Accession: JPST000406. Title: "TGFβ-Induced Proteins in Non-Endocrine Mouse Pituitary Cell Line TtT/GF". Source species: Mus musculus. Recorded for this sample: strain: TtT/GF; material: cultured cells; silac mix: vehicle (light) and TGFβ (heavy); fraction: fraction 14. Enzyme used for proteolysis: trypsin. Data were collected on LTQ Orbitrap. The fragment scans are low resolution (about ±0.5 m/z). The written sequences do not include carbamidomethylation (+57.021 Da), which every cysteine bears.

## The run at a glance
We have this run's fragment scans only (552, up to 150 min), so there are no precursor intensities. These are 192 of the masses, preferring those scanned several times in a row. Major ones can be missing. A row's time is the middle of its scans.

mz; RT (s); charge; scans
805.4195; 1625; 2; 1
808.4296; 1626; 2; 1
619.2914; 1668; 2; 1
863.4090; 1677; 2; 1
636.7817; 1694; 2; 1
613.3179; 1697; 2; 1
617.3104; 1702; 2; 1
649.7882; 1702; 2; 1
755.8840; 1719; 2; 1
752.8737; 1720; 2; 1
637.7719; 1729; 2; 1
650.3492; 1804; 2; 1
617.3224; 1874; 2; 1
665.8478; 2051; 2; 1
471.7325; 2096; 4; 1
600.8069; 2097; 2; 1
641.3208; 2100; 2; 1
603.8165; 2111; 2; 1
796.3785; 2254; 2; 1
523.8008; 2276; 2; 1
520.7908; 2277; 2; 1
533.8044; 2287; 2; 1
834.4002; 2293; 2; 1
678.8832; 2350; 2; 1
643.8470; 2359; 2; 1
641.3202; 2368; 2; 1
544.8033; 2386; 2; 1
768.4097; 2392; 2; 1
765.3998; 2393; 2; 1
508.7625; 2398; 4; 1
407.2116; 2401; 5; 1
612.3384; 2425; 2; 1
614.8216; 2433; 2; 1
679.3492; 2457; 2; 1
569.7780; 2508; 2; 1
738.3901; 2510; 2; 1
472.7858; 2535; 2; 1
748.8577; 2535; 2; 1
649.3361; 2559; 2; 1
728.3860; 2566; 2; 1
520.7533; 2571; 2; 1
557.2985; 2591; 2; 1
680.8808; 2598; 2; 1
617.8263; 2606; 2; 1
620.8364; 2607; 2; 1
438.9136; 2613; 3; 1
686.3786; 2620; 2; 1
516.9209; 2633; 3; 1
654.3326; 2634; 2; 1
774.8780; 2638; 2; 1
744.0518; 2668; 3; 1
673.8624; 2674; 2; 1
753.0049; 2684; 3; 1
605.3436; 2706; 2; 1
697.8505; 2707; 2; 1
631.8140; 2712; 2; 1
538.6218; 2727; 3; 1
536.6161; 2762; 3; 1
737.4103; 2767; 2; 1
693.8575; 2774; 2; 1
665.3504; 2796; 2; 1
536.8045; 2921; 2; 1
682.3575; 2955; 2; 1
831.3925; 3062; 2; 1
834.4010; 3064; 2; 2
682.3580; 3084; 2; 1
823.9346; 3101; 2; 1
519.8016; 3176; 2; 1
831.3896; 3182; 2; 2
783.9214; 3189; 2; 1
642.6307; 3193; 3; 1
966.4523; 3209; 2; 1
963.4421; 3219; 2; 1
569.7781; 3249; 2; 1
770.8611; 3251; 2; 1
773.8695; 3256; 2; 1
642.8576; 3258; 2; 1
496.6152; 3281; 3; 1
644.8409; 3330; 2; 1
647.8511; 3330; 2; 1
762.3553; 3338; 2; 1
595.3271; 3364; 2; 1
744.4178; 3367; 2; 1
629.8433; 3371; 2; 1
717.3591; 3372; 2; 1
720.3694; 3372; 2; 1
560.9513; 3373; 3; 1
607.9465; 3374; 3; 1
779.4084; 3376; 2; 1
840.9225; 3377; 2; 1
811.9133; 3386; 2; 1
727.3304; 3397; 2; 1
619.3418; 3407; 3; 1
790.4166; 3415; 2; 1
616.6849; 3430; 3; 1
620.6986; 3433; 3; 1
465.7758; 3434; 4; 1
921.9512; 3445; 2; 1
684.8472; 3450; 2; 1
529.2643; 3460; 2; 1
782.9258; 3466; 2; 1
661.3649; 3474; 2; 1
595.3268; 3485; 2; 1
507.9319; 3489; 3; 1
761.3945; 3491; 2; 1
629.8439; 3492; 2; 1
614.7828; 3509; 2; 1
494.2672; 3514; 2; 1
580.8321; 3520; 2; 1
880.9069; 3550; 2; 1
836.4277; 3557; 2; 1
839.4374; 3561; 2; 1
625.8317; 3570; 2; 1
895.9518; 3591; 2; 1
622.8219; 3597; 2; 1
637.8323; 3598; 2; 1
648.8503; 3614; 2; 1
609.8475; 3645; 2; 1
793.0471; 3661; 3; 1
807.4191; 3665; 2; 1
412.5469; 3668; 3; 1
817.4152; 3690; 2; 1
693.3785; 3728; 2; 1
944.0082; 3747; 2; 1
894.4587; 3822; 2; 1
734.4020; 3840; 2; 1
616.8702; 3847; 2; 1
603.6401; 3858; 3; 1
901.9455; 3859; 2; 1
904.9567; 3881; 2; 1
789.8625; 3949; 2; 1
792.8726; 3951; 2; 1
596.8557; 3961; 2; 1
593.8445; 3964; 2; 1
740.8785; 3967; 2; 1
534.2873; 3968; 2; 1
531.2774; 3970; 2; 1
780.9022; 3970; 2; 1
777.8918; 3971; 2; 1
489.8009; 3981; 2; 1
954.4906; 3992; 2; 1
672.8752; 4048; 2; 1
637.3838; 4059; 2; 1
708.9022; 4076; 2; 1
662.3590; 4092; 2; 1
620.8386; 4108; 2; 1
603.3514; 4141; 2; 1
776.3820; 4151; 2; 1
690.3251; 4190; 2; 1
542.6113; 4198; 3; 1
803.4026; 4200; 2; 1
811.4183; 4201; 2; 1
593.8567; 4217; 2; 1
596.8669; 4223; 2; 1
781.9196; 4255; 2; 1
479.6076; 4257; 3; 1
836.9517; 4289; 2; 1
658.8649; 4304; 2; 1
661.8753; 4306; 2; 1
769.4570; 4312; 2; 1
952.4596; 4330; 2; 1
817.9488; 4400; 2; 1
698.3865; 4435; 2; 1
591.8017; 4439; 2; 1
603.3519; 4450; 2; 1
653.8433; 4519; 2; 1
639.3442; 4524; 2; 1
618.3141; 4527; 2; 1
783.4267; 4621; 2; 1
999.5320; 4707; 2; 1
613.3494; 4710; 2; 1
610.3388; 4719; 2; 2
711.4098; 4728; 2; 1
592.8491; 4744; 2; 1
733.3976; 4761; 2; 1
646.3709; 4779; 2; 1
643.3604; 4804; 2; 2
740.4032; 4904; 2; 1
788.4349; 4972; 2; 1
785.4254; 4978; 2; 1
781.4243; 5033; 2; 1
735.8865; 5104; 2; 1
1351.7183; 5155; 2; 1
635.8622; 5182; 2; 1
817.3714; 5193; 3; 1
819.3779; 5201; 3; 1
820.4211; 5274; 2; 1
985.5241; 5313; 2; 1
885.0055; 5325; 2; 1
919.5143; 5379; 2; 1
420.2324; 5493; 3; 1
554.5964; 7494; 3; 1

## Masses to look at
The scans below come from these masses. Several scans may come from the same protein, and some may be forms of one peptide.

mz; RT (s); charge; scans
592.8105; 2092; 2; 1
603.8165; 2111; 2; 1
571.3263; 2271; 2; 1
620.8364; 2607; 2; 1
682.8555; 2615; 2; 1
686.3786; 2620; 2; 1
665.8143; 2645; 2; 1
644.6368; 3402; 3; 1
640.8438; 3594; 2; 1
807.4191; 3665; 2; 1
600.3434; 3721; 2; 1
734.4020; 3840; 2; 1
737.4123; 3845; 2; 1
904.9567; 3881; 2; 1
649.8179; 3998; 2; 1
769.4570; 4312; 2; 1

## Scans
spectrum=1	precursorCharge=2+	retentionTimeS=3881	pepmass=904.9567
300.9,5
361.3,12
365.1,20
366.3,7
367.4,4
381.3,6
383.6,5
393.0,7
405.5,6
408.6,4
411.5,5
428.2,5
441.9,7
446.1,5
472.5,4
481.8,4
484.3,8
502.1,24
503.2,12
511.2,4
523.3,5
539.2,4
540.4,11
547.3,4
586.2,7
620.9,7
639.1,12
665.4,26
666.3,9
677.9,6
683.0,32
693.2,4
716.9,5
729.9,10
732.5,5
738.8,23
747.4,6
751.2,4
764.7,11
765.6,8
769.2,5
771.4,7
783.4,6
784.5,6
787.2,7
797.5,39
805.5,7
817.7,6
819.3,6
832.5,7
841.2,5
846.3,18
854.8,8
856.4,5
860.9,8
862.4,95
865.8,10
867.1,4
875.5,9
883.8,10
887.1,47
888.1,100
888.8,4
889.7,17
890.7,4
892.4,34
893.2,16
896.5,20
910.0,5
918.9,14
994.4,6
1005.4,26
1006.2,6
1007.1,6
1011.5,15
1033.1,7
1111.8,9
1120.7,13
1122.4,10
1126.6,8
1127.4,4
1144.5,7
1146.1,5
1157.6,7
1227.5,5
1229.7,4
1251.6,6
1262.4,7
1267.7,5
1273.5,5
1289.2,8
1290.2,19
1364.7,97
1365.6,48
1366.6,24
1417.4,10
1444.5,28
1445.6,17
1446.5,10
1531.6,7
Proposed peptide: TNTQPFDLQVYHPSR[+6.0201]
Confidence: confident
Competing matches: n/a
From: Prolow-density lipoprotein receptor-related protein 1 (Lrp1, Q91ZX7)
Explained peaks: y3 = 365.1 | y3 13C = 366.3 | b4-NH3 = 428.2 | y4 = 502.1 | y5 = 665.4 | y5 13C = 666.3 | y11(2+) = 683.0 | b7-NH3 = 787.2 | y13(2+) = 797.5 | y14(2+) = 854.8 | y7 = 892.4 | y8 = 1005.4 | y8 13C = 1006.2 | y9 = 1120.7 | b10-H2O = 1126.6 | b10 = 1144.5 | y10 = 1267.7 | y11 = 1364.7 | y11 13C = 1365.6 | b12 = 1444.5 | b12 13C = 1445.6

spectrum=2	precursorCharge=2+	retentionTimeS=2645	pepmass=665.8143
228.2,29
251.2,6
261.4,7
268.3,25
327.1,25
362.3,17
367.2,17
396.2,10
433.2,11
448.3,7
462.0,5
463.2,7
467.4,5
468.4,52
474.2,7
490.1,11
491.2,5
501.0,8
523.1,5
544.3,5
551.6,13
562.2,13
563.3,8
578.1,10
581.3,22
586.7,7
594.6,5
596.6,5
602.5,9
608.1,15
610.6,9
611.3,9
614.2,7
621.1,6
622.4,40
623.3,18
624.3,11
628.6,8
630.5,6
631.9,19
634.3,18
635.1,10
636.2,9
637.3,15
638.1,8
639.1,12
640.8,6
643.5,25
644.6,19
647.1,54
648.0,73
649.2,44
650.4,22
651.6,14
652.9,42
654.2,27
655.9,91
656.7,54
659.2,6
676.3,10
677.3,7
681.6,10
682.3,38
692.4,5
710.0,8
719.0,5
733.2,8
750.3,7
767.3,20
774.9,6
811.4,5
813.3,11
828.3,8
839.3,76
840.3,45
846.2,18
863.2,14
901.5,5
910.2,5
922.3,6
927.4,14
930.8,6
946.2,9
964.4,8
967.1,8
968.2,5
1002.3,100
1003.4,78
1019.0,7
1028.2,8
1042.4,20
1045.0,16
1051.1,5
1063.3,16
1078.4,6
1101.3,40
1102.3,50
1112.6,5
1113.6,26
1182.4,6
Proposed peptide: GCADNMTLTVSR[+6.0201]
Confidence: confident
Competing matches: n/a
From: PDZ and LIM domain protein 1 (Pdlim1, O70400)
Explained peaks: y2-NH3 = 251.2 | y2 = 268.3 | y3 = 367.2 | y4 = 468.4 | a5 = 490.1 | b5-NH3 = 501.0 | y5 = 581.3 | y11(2+) = 637.3 | y6 = 682.3 | b7-NH3 = 733.2 | b7 = 750.3 | y7 = 813.3 | b8-NH3 = 846.2 | b8 = 863.2 | y8 = 927.4 | b9-H2O = 946.2 | b9 = 964.4 | y9 = 1042.4 | b10 = 1063.3 | y10 = 1113.6

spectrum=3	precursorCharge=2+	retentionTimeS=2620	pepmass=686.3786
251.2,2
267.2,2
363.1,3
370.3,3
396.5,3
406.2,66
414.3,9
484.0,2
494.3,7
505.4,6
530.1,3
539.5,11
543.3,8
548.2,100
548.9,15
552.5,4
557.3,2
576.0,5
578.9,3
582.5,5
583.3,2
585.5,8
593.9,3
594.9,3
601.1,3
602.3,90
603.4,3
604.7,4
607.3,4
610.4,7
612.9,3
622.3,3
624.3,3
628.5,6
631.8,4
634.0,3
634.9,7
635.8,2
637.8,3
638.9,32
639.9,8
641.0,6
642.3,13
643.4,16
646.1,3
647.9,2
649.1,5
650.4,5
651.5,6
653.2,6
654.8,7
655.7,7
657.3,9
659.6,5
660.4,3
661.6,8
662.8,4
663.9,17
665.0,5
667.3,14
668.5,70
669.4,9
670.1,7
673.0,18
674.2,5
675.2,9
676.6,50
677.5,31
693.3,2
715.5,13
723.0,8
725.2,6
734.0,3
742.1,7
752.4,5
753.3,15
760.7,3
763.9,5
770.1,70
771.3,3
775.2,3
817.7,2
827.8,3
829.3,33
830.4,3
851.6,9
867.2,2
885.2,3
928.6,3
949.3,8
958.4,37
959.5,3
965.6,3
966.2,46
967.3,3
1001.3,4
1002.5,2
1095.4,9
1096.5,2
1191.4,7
Proposed peptide: YLHENLPVPQR[+6.0201]
Confidence: confident
Competing matches: n/a
From: Delta-1-pyrroline-5-carboxylate synthase (Aldh18a1, Q9Z110)
Explained peaks: y3 = 406.2 | b3 = 414.3 | b4 = 543.3 | y9(2+) = 548.2 | y5 = 602.3 | y5 13C = 603.4 | b5 = 657.3 | y6 = 715.5 | b6-NH3 = 753.3 | b6 = 770.1 | b6 13C = 771.3 | y7 = 829.3 | y7 13C = 830.4 | b7 = 867.2 | b8-NH3 = 949.3 | y8 = 958.4 | y8 13C = 959.5 | b8 = 966.2 | b8 13C = 967.3 | y9 = 1095.4 | y9 13C = 1096.5

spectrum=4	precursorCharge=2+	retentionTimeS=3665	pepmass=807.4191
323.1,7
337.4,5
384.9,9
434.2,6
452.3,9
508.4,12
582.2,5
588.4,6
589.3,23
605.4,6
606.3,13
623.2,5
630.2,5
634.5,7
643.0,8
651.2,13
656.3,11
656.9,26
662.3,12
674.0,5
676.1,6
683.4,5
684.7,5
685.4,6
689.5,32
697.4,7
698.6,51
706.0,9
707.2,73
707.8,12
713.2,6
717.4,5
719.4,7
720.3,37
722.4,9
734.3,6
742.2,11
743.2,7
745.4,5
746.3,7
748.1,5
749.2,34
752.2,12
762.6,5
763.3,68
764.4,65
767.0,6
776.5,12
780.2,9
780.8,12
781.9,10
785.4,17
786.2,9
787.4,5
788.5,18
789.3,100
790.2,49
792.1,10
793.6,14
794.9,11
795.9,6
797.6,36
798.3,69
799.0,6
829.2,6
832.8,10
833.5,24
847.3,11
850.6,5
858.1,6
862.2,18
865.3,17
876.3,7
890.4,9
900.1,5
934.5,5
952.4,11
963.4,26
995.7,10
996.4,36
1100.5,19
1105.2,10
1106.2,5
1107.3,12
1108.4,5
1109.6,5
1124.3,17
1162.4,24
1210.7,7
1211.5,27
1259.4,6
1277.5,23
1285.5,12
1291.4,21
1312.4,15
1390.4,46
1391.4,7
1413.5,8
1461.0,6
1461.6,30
Proposed peptide: SLTTSQYLMHEVAK[+6.0201]
Confidence: confident
Competing matches: n/a
From: Constitutive coactivator of PPAR-gamma-like protein 1 (FAM120A, Q6A0A9)
Explained peaks: y3 = 323.1 | y4-H2O = 434.2 | y4 = 452.3 | y5 = 589.3 | y10(2+) = 606.3 | y11(2+) = 656.9 | y12(2+) = 707.2 | y6 = 720.3 | b7-H2O = 763.3 | prec-H2O(2+) = 798.3 | y7 = 833.5 | b8-H2O = 876.3 | y8 = 996.4 | y9 = 1124.3 | b10 = 1162.4 | y10 = 1211.5 | b11 = 1291.4 | y11 = 1312.4 | b12 = 1390.4 | b12 13C = 1391.4 | y12 = 1413.5 | b13 = 1461.6

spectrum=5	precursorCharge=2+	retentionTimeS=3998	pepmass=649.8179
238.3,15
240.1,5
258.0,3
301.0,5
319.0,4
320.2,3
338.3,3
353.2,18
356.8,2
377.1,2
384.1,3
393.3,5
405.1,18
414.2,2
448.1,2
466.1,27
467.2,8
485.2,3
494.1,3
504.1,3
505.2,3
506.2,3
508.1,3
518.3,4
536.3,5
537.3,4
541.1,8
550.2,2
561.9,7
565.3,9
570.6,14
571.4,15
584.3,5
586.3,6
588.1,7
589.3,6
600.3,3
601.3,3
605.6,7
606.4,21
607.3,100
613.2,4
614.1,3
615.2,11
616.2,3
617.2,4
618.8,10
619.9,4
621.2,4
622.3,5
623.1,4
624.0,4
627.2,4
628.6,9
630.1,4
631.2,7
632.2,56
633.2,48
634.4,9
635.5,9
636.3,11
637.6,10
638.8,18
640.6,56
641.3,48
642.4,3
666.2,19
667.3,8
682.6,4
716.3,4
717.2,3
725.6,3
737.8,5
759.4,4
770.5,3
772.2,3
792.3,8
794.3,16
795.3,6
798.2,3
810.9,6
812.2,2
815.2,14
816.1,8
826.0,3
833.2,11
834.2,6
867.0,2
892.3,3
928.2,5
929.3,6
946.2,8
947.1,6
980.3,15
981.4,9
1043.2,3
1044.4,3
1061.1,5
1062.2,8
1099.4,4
Proposed peptide: GTCWQTVIDGR[+6.0201]
Confidence: confident
Competing matches: n/a
From: Fibrillin-1 (Fbn1, Q61554)
Explained peaks: b3-H2O = 301.0 | b3 = 319.0 | y3 = 353.2 | y4-H2O = 448.1 | y4 = 466.1 | y4 13C = 467.2 | y5 = 565.3 | y9(2+) = 570.6 | b5-H2O = 615.2 | prec-H2O(2+) = 640.6 | y6 = 666.2 | y6 13C = 667.3 | b6-H2O = 716.3 | y7 = 794.3 | y7 13C = 795.3 | b7-H2O = 815.2 | b7-H2O 13C = 816.1 | b7 = 833.2 | b7 13C = 834.2 | b8-H2O = 928.2 | b8-NH3 = 929.3 | b8 = 946.2 | y8 = 980.3 | y8 13C = 981.4 | b9-NH3 = 1044.4

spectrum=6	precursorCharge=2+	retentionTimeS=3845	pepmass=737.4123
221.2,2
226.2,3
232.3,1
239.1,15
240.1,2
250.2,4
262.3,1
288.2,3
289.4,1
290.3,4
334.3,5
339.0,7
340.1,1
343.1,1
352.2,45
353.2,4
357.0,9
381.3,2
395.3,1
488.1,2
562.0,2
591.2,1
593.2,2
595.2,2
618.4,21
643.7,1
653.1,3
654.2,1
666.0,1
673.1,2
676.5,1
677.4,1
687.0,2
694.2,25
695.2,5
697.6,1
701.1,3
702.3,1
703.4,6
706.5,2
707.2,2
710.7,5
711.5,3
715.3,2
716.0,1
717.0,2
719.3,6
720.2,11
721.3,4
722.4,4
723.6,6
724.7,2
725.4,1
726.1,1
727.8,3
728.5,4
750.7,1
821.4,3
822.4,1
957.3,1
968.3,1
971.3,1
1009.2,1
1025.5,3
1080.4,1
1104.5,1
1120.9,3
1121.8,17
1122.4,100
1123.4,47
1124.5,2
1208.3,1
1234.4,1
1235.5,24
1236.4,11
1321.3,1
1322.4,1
Proposed peptide: THLPGFVEQAGALK[+6.0201]
Confidence: confident
Competing matches: n/a
From: Peroxiredoxin-5, mitochondrial (Prdx5, P99029)
Explained peaks: b2 = 239.1 | b3-H2O = 334.3 | b3 = 352.2 | b3 13C = 353.2 | y12(2+) = 618.4 | y7 = 722.4 | prec-H2O(2+) = 728.5 | y8 = 821.4 | y8 13C = 822.4 | y10 = 1025.5 | y11 = 1122.4 | y11 13C = 1123.4

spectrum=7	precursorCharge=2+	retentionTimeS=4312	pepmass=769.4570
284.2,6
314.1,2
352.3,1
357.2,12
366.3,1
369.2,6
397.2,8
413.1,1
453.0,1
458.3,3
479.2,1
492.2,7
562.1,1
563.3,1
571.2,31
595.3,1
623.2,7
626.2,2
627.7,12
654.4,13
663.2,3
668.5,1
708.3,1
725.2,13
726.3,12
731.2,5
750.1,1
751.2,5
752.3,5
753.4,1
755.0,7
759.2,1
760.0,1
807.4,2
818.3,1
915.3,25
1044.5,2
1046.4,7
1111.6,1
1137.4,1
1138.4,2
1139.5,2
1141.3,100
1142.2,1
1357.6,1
Proposed peptide: VLALPEPSPAAPTLR[+6.0201]
Confidence: confident
Competing matches: n/a
From: Plectin (Plec, Q9QXS1)
Explained peaks: b3 = 284.2 | y7-H2O(2+) = 357.2 | a4 = 369.2 | b4 = 397.2 | y9(2+) = 458.3 | y4 = 492.2 | y11(2+) = 571.2 | b6 = 623.2 | y12(2+) = 627.7 | y13-H2O(2+) = 654.4 | y13(2+) = 663.2 | y7 = 731.2 | y9 = 915.3 | b11 = 1046.4 | y11 = 1141.3 | y11 13C = 1142.2

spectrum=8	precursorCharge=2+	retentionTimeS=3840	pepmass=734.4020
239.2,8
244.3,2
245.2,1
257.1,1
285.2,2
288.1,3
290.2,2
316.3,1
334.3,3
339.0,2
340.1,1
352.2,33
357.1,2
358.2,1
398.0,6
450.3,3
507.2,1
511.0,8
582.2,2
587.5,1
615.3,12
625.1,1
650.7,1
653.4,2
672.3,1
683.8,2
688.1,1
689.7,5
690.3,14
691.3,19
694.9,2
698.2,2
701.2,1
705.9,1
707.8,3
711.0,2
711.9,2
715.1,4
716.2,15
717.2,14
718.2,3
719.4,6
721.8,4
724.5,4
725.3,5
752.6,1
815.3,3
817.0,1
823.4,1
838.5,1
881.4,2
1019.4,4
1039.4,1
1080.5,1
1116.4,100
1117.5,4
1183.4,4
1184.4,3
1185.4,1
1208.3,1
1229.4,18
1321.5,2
Against scan 6, this peptide measures about 6.02 Da lighter. Shared peaks include scan 6's b3. Moved by the same mass, divided by the ion's charge: that scan's y7 to 716.2, y8 to 815.3, y10 to 1019.4, y11 to 1116.4, y12(2+) to 615.3.
Proposed peptide: THLPGFVEQAGALK
Confidence: confident
Competing matches: n/a
From: Peroxiredoxin-5, mitochondrial (Prdx5, P99029)
Explained peaks: b3 = 352.2 | y12(2+) = 615.3 | y7 = 716.2 | prec-H2O(2+) = 725.3 | y8 = 815.3 | y10 = 1019.4 | y11 = 1116.4 | y11 13C = 1117.5 | y12 = 1229.4

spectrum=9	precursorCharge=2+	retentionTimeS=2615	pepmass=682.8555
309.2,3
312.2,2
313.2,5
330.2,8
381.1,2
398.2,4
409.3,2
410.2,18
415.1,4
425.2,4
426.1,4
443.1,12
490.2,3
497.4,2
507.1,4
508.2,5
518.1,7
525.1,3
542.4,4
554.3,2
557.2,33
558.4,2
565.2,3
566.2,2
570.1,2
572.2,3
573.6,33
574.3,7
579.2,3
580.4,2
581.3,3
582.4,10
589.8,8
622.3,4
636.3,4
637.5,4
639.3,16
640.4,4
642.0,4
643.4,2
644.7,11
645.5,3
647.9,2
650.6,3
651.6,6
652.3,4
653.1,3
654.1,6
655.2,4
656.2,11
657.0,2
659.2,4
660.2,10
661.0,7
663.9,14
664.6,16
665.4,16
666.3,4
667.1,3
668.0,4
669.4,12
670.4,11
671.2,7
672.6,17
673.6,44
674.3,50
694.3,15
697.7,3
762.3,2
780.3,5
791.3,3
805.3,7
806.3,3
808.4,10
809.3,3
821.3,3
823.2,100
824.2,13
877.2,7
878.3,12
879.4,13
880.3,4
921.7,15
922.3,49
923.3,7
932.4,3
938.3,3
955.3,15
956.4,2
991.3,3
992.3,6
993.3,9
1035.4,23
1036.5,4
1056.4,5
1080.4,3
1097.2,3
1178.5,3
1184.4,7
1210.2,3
Proposed peptide: SNQLVEHFTQR[+6.0201]
Confidence: confident
Competing matches: n/a
From: Chondroitin sulfate proteoglycan 4 (Cspg4, Q8VHY0)
Explained peaks: y2 = 309.2 | b3 = 330.2 | y3 = 410.2 | a4 = 415.1 | b4-H2O = 425.2 | b4 = 443.1 | y4 = 557.2 | y4 13C = 558.4 | y9(2+) = 582.4 | y10(2+) = 639.3 | prec-H2O(2+) = 673.6 | y5 = 694.3 | b7-NH3 = 791.3 | y6-H2O = 805.3 | b7 = 808.4 | b7 13C = 809.3 | y6 = 823.2 | y6 13C = 824.2 | y7 = 922.3 | y7 13C = 923.3 | b8-NH3 = 938.3 | b8 = 955.3 | b8 13C = 956.4 | y8 = 1035.4 | y8 13C = 1036.5 | b9 = 1056.4 | b10 = 1184.4

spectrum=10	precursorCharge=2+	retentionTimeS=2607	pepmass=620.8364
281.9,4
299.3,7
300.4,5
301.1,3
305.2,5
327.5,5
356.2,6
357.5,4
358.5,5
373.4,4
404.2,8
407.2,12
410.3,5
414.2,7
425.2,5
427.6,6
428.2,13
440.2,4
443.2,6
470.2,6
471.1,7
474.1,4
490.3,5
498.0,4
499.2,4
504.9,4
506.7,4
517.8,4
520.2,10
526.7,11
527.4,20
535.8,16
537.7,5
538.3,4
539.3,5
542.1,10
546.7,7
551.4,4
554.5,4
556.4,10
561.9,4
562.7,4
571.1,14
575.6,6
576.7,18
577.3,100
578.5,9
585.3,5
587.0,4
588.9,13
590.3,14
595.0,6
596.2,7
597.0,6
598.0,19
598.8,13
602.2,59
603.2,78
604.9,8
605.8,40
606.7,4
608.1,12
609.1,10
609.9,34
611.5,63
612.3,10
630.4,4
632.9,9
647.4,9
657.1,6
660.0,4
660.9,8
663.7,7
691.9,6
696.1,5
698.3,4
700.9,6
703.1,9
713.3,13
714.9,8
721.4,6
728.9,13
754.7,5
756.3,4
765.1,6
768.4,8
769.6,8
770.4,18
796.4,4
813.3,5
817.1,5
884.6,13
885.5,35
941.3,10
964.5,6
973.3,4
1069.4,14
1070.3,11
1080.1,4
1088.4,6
Proposed peptide: VAGQDGSVVQFK[+6.0201]
Confidence: confident
Competing matches: n/a
From: Small ubiquitin-related modifier 3 (Sumo3, Q9Z172) (or a close relative)
Explained peaks: b4 = 356.2 | y3-H2O = 410.3 | y3 = 428.2 | b5 = 471.1 | y4 = 527.4 | y10(2+) = 535.8 | prec-H2O(2+) = 611.5 | y6 = 713.3 | y7 = 770.4 | b9-NH3 = 796.4 | b9 = 813.3 | y8 = 885.5 | b10 = 941.3 | b11 = 1088.4

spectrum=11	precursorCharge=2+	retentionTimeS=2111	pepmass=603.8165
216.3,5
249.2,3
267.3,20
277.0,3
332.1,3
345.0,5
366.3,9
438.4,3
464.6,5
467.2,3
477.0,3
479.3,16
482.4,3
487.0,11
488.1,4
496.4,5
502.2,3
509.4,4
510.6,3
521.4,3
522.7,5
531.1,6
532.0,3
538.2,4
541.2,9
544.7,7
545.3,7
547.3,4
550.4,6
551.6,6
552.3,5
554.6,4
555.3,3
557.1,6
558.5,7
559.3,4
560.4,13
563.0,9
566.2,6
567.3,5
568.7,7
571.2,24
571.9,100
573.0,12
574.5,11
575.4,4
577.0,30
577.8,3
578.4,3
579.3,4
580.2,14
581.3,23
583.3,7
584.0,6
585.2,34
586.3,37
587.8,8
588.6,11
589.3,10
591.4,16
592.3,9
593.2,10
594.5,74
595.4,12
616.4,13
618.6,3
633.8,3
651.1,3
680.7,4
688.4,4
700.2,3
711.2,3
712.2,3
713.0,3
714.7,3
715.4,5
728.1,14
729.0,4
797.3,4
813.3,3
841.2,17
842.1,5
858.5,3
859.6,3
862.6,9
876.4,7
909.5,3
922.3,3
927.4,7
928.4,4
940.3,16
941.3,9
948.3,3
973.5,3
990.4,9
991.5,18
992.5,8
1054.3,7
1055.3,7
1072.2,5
Proposed peptide: SQEM[+15.9949]VHLVNK[+6.0201]
Confidence: confident
Competing matches: n/a
From: CD44 antigen (Cd44, P15379)
Explained peaks: y2 = 267.3 | b3 = 345.0 | y3 = 366.3 | y4 = 479.3 | y9(2+) = 560.4 | b5 = 591.4 | prec-H2O(2+) = 594.5 | y5 = 616.4 | b6-NH3 = 711.2 | y6 = 715.4 | b6 = 728.1 | b6 13C = 729.0 | b7 = 841.2 | b7 13C = 842.1 | y7 = 862.6 | b8-H2O = 922.3 | b8 = 940.3 | b8 13C = 941.3 | y8-H2O = 973.5 | y8 = 991.5 | y8 13C = 992.5 | b9 = 1054.3

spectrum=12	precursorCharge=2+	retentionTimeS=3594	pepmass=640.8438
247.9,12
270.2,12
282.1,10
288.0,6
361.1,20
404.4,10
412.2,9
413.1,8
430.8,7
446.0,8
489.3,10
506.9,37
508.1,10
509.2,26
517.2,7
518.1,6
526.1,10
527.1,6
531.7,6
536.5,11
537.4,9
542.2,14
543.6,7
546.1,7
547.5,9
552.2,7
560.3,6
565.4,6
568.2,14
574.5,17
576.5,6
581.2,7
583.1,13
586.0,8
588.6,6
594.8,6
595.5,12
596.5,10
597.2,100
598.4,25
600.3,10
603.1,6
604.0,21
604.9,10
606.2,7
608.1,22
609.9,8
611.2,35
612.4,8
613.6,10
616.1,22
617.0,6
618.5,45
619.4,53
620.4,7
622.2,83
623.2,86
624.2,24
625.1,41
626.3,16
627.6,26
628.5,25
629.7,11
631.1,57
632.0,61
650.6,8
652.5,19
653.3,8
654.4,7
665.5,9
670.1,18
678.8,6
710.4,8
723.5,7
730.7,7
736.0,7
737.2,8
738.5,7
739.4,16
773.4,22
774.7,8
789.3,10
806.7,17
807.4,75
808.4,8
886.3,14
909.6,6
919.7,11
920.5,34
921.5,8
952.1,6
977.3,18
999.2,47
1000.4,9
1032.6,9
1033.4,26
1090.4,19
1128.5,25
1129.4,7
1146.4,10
Proposed peptide: SCLLHQFIEK[+6.0201]
Confidence: confident
Competing matches: n/a
From: Ras-related protein Rab-4A (Rab4a, P56371)
Explained peaks: b2 = 247.9 | y2 = 282.1 | b3 = 361.1 | y6(2+) = 404.4 | y4 = 542.2 | y9(2+) = 597.2 | b5 = 611.2 | b5 13C = 612.4 | prec-H2O(2+) = 632.0 | y6 = 807.4 | y6 13C = 808.4 | b7 = 886.3 | y7 = 920.5 | y7 13C = 921.5 | b9 = 1128.5 | b9 13C = 1129.4

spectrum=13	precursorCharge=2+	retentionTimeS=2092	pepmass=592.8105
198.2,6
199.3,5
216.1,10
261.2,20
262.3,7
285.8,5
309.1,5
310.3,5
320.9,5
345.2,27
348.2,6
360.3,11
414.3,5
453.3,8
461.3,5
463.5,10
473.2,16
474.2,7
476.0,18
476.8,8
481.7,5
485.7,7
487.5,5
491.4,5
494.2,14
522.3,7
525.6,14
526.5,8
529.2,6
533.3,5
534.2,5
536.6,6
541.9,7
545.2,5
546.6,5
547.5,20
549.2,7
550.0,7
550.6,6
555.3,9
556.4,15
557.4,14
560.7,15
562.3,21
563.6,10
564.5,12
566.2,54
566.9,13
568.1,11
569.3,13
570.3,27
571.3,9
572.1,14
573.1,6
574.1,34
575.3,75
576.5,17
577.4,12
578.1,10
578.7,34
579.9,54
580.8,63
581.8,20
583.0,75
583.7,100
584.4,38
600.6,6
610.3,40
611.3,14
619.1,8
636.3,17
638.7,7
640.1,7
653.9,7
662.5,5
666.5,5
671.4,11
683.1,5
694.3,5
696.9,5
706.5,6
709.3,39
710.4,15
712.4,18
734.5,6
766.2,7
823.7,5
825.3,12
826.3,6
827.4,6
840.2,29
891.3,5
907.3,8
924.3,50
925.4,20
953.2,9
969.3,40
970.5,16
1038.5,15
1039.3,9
Compared with scan 11, the neutral mass is about 22.01 Da lighter. Recurring here: that scan's b3. Moved by the same mass: scan 11's y7 to 840.2, y8 to 969.3.
Proposed peptide: SQEMVHLVNK
Confidence: confident
Competing matches: n/a
From: CD44 antigen (Cd44, P15379)
Explained peaks: b2 = 216.1 | y2 = 261.2 | b3 = 345.2 | y3 = 360.3 | y4 = 473.2 | y4 13C = 474.2 | b4 = 476.0 | b5 = 575.3 | prec-H2O(2+) = 583.7 | y5 = 610.3 | y5 13C = 611.3 | b6-H2O = 694.3 | y6 = 709.3 | y6 13C = 710.4 | b7 = 825.3 | b7 13C = 826.3 | y7 = 840.2 | b8-NH3 = 907.3 | b8 = 924.3 | b8 13C = 925.4 | y8 = 969.3 | y8 13C = 970.5 | b9 = 1038.5 | b9 13C = 1039.3

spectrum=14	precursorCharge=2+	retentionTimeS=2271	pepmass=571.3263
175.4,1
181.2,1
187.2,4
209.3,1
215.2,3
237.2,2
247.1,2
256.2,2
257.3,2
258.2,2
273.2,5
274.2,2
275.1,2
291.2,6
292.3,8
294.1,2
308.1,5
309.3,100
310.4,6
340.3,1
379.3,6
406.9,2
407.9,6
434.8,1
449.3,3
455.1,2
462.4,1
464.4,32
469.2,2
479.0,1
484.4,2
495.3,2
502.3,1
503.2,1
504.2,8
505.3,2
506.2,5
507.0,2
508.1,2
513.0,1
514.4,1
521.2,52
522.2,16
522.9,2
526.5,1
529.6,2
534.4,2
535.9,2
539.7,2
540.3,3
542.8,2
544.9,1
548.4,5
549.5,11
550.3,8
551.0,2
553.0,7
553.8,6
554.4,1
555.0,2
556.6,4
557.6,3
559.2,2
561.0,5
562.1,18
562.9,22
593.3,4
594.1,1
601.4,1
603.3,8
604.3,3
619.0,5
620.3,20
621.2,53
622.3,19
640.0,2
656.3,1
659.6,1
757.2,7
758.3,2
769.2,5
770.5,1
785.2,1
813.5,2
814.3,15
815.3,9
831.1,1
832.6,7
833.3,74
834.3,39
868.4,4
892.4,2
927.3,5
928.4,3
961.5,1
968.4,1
Proposed peptide: TLIGHVPDQR[+6.0201]
Confidence: confident
Competing matches: n/a
From: Phosphoenolpyruvate carboxykinase [GTP], mitochondrial (Pck2, Q8BH04)
Explained peaks: a2 = 187.2 | y2 = 309.3 | y8(2+) = 464.4 | y4 = 521.2 | b5 = 522.2 | prec-H2O(2+) = 562.1 | a6 = 593.3 | b6-H2O = 603.3 | b6-H2O 13C = 604.3 | y5 = 620.3 | b6 = 621.2 | b6 13C = 622.3 | y6 = 757.2 | y6 13C = 758.3 | y7 = 814.3 | b8 = 833.3 | b8 13C = 834.3

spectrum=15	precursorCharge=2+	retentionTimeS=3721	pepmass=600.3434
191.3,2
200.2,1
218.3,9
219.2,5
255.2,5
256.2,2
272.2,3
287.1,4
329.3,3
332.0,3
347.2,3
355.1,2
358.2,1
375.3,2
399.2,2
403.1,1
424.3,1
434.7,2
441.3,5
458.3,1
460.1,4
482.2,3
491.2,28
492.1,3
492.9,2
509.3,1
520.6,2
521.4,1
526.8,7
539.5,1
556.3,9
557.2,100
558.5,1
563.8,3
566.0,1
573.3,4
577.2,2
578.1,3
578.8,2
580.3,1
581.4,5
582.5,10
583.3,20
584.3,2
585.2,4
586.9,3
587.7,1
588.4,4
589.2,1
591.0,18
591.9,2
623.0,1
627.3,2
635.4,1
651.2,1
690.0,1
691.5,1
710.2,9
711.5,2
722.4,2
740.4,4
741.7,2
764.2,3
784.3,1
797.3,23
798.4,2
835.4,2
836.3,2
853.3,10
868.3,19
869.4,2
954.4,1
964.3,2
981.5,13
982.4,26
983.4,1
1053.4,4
Proposed peptide: FALASHLIEAK
Confidence: confident
Competing matches: n/a
From: EH domain-containing protein 2 (Ehd2, Q8BH64)
Explained peaks: y5(2+) = 287.1 | b3 = 332.0 | y3 = 347.2 | y7(2+) = 399.2 | y8(2+) = 434.7 | y4 = 460.1 | y9(2+) = 491.2 | y10(2+) = 526.8 | y5 = 573.3 | prec-H2O(2+) = 591.0 | y6 = 710.2 | b7 = 740.4 | y7 = 797.3 | y7 13C = 798.4 | b8-H2O = 835.4 | b8 = 853.3 | y8 = 868.3 | y8 13C = 869.4 | y9 = 981.5 | b9 = 982.4 | b9 13C = 983.4 | b10 = 1053.4

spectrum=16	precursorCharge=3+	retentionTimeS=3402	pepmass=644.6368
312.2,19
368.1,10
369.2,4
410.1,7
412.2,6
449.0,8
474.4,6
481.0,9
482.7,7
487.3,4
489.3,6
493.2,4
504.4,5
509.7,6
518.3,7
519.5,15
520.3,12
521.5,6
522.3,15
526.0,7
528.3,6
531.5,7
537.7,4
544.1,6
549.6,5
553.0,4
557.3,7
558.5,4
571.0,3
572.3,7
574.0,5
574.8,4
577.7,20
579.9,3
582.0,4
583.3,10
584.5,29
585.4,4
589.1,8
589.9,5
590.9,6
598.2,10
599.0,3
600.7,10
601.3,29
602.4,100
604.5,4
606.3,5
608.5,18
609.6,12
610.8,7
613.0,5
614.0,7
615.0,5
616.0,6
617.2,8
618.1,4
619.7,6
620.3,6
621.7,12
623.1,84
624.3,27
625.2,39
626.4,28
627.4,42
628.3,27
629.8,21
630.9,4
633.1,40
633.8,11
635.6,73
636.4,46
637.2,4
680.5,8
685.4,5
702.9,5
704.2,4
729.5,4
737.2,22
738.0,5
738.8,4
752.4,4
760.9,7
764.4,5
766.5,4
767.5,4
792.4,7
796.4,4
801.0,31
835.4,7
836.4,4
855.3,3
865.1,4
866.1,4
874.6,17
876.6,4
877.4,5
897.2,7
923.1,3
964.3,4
Proposed peptide: SPFPVHVAEACNPNACR[+6.0201]
Confidence: confident
Competing matches: n/a
From: Filamin-C (Flnc, Q8VHX6)
Explained peaks: y5(2+) = 312.2 | y3 = 412.2 | b5 = 528.3 | b11(2+) = 598.2 | y5 = 623.1 | y6 = 737.2 | b7 = 764.4 | y14(2+) = 801.0 | b8 = 835.4 | b8 13C = 836.4 | y15(2+) = 874.6

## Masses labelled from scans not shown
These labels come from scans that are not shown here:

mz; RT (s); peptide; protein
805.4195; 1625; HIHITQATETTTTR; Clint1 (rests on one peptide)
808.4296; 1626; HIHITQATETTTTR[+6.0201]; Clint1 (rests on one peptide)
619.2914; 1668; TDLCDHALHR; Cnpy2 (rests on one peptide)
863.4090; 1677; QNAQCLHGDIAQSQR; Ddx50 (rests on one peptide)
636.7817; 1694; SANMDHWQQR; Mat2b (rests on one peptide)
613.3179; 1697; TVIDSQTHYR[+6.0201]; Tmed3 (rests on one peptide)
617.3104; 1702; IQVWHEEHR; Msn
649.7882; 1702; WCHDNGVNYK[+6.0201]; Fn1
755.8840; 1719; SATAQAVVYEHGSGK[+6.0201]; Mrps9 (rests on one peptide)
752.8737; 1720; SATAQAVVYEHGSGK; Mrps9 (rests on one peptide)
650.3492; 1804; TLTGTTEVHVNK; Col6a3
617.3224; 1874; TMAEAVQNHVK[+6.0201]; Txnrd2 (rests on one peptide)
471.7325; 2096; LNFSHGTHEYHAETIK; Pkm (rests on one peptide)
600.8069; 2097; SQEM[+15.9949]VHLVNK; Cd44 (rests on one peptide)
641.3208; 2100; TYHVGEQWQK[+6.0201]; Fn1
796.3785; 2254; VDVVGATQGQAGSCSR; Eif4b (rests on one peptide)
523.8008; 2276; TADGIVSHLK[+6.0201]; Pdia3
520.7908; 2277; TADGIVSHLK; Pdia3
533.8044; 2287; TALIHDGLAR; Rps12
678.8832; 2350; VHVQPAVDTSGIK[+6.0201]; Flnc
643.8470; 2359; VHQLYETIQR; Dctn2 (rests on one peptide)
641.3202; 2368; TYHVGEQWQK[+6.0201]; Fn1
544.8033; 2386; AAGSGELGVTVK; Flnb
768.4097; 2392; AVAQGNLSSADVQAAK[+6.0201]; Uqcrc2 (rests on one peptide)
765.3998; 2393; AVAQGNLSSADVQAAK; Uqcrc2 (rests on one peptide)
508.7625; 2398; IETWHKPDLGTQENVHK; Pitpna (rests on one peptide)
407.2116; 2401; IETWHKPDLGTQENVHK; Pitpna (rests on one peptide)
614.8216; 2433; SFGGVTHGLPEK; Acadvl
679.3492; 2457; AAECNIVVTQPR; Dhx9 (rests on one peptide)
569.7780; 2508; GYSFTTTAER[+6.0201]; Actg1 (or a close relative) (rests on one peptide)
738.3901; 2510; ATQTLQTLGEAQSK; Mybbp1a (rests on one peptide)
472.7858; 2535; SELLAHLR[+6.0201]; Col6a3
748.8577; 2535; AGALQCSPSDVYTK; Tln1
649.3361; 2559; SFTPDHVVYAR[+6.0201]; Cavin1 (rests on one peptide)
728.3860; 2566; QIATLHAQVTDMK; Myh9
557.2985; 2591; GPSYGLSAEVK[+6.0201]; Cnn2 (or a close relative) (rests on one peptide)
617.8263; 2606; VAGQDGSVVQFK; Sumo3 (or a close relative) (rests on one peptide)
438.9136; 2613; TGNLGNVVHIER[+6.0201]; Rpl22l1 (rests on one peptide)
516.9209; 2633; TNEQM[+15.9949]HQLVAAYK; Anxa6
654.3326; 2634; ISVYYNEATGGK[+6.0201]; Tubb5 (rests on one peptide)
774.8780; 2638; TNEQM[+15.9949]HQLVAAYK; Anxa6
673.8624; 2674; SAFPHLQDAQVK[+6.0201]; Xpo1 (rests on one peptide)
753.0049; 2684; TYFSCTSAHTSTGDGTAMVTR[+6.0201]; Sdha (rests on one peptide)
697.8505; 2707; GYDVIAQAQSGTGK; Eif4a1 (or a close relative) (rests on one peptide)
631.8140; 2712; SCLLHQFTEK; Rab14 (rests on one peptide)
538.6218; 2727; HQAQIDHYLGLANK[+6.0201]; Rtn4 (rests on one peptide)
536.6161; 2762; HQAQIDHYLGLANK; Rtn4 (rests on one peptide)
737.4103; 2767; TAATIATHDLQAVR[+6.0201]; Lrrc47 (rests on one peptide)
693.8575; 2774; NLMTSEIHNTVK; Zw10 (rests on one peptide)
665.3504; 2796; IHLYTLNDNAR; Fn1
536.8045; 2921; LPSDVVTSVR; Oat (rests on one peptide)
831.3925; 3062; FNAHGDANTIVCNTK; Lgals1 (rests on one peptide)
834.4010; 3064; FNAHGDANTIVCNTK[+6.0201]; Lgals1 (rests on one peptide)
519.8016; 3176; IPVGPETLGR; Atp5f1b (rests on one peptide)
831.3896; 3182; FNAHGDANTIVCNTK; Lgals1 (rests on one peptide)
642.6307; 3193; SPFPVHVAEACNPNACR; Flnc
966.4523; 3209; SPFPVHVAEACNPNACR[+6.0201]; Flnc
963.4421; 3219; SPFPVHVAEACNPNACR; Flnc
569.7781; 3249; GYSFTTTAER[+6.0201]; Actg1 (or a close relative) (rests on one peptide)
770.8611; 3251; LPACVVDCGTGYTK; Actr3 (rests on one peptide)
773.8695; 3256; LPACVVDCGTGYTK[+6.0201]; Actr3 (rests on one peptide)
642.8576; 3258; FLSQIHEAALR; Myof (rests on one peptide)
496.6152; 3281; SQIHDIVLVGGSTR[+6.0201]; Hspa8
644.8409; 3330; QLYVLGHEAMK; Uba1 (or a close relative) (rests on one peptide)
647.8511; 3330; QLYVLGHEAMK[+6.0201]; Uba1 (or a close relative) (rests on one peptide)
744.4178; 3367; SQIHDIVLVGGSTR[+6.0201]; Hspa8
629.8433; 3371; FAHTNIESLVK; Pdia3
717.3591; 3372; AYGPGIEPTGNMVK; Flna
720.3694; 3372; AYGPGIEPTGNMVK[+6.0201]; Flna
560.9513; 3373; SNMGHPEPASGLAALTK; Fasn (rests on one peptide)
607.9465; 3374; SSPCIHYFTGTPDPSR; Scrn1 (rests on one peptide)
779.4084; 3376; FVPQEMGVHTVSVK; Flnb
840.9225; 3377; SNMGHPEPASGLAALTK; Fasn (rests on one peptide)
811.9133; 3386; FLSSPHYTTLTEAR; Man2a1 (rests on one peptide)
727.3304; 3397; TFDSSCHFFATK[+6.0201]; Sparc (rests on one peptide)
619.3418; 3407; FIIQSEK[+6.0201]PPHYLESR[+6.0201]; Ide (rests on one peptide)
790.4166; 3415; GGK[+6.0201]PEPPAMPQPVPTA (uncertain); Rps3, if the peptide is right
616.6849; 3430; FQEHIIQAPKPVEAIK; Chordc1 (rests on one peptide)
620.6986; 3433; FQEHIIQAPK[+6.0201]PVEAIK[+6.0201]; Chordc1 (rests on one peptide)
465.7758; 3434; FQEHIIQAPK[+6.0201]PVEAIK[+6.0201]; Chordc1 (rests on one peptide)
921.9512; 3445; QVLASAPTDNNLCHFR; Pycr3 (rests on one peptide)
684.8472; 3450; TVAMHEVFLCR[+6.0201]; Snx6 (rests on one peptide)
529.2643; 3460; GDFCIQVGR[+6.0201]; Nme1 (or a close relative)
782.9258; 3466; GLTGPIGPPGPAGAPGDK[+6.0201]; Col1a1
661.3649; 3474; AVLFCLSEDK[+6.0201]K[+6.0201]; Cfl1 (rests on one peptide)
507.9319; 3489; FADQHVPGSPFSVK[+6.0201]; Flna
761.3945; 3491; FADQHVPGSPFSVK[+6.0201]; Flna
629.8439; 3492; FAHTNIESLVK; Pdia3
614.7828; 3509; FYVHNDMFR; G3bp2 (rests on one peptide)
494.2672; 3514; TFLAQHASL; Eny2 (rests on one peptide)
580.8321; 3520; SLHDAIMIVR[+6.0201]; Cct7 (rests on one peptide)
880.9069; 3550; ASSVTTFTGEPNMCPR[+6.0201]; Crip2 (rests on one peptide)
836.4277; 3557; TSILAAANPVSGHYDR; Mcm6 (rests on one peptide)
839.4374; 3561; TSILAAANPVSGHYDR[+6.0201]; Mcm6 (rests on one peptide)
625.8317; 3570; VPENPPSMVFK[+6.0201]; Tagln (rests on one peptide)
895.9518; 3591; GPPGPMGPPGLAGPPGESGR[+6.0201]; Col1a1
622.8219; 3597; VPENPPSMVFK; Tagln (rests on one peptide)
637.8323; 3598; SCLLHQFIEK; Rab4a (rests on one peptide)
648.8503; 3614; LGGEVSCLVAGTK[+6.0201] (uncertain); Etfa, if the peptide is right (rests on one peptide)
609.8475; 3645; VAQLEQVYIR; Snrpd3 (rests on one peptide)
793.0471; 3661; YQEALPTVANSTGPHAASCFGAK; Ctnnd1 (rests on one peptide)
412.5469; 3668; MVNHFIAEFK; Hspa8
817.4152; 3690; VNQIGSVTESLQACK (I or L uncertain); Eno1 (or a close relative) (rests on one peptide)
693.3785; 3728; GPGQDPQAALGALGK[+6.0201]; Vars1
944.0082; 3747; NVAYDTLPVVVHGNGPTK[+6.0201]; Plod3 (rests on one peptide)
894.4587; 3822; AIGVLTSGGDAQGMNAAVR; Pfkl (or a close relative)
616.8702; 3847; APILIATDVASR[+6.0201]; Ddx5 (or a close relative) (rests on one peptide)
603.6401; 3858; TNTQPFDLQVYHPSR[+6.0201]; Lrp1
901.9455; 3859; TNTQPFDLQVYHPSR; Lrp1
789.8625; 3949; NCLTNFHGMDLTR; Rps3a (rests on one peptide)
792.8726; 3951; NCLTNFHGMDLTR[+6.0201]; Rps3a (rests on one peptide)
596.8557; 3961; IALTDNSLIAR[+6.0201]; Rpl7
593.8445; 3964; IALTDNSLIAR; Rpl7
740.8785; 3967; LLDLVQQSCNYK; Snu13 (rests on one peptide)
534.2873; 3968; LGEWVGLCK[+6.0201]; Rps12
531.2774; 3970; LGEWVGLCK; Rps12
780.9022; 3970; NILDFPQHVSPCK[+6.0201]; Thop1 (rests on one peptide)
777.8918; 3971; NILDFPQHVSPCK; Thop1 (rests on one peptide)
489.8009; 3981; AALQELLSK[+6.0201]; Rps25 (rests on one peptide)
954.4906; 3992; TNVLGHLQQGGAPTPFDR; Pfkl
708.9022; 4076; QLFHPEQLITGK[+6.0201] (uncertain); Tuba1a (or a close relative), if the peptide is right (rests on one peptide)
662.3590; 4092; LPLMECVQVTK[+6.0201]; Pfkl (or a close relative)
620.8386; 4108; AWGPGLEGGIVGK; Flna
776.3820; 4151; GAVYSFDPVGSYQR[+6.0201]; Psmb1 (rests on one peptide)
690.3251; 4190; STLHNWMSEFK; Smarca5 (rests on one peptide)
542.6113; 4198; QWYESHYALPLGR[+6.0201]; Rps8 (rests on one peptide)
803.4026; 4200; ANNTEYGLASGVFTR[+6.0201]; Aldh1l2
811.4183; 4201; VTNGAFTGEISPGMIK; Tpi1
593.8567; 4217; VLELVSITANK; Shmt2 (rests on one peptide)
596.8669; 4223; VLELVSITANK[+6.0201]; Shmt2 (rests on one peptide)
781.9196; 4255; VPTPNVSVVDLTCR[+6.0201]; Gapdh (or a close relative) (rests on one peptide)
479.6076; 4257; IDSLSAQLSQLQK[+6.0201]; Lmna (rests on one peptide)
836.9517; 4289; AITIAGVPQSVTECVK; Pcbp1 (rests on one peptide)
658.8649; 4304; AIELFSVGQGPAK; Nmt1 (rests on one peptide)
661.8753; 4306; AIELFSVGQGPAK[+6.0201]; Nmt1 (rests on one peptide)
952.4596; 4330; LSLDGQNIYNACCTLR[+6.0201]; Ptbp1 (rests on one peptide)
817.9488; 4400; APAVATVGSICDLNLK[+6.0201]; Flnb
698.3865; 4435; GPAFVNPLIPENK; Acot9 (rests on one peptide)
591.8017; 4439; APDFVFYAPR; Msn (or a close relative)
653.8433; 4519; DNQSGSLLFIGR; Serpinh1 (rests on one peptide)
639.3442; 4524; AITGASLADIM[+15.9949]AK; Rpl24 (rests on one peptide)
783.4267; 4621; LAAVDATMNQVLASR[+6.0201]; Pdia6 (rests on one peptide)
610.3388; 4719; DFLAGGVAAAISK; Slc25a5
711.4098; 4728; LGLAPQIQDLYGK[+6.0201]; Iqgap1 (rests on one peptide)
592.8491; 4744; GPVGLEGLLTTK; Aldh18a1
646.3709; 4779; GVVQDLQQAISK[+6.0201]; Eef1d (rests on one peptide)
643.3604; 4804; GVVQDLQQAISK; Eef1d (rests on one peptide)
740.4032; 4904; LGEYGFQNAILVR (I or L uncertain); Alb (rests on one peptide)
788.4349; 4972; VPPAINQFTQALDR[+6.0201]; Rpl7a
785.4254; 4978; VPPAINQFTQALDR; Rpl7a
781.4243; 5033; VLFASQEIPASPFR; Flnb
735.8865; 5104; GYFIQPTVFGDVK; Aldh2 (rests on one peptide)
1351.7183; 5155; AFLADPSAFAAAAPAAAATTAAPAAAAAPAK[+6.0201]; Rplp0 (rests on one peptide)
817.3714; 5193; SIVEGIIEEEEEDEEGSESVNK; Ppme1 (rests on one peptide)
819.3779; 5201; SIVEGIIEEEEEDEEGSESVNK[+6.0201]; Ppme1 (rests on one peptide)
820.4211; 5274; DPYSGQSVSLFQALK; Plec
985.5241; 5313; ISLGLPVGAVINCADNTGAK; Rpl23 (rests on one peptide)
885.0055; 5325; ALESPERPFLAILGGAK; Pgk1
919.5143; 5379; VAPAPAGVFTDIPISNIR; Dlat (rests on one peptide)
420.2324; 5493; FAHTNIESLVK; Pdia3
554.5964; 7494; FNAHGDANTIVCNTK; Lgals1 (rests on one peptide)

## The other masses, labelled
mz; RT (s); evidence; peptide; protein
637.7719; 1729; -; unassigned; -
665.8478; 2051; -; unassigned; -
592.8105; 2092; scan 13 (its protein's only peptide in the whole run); SQEMVHLVNK; Cd44 (rests on one peptide)
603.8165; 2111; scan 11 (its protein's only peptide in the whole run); SQEM[+15.9949]VHLVNK[+6.0201]; Cd44 (rests on one peptide)
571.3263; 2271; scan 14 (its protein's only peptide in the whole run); TLIGHVPDQR[+6.0201]; Pck2 (rests on one peptide)
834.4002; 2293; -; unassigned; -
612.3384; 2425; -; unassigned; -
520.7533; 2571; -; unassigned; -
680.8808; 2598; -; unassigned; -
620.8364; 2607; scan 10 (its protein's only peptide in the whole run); VAGQDGSVVQFK[+6.0201]; Sumo3 (or a close relative) (rests on one peptide)
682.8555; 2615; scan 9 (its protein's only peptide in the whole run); SNQLVEHFTQR[+6.0201]; Cspg4 (rests on one peptide)
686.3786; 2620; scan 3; YLHENLPVPQR[+6.0201]; Aldh18a1
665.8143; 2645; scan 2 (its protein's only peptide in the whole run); GCADNMTLTVSR[+6.0201]; Pdlim1 (rests on one peptide)
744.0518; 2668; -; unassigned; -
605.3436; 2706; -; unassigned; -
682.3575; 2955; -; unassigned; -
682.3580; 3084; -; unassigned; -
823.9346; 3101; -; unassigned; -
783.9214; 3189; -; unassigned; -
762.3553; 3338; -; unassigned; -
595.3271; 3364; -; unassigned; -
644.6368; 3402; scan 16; SPFPVHVAEACNPNACR[+6.0201]; Flnc
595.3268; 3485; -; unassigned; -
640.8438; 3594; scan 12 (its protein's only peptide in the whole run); SCLLHQFIEK[+6.0201]; Rab4a (rests on one peptide)
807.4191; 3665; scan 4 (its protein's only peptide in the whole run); SLTTSQYLMHEVAK[+6.0201]; FAM120A (rests on one peptide)
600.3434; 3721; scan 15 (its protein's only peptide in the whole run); FALASHLIEAK; Ehd2 (rests on one peptide)
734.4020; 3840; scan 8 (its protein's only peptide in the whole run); THLPGFVEQAGALK; Prdx5 (rests on one peptide)
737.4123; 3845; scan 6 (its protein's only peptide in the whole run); THLPGFVEQAGALK[+6.0201]; Prdx5 (rests on one peptide)
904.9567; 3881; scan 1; TNTQPFDLQVYHPSR[+6.0201]; Lrp1
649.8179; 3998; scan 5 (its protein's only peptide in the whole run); GTCWQTVIDGR[+6.0201]; Fbn1 (rests on one peptide)
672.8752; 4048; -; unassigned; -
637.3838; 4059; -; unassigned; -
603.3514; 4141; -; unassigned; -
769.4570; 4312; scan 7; VLALPEPSPAAPTLR[+6.0201]; Plec
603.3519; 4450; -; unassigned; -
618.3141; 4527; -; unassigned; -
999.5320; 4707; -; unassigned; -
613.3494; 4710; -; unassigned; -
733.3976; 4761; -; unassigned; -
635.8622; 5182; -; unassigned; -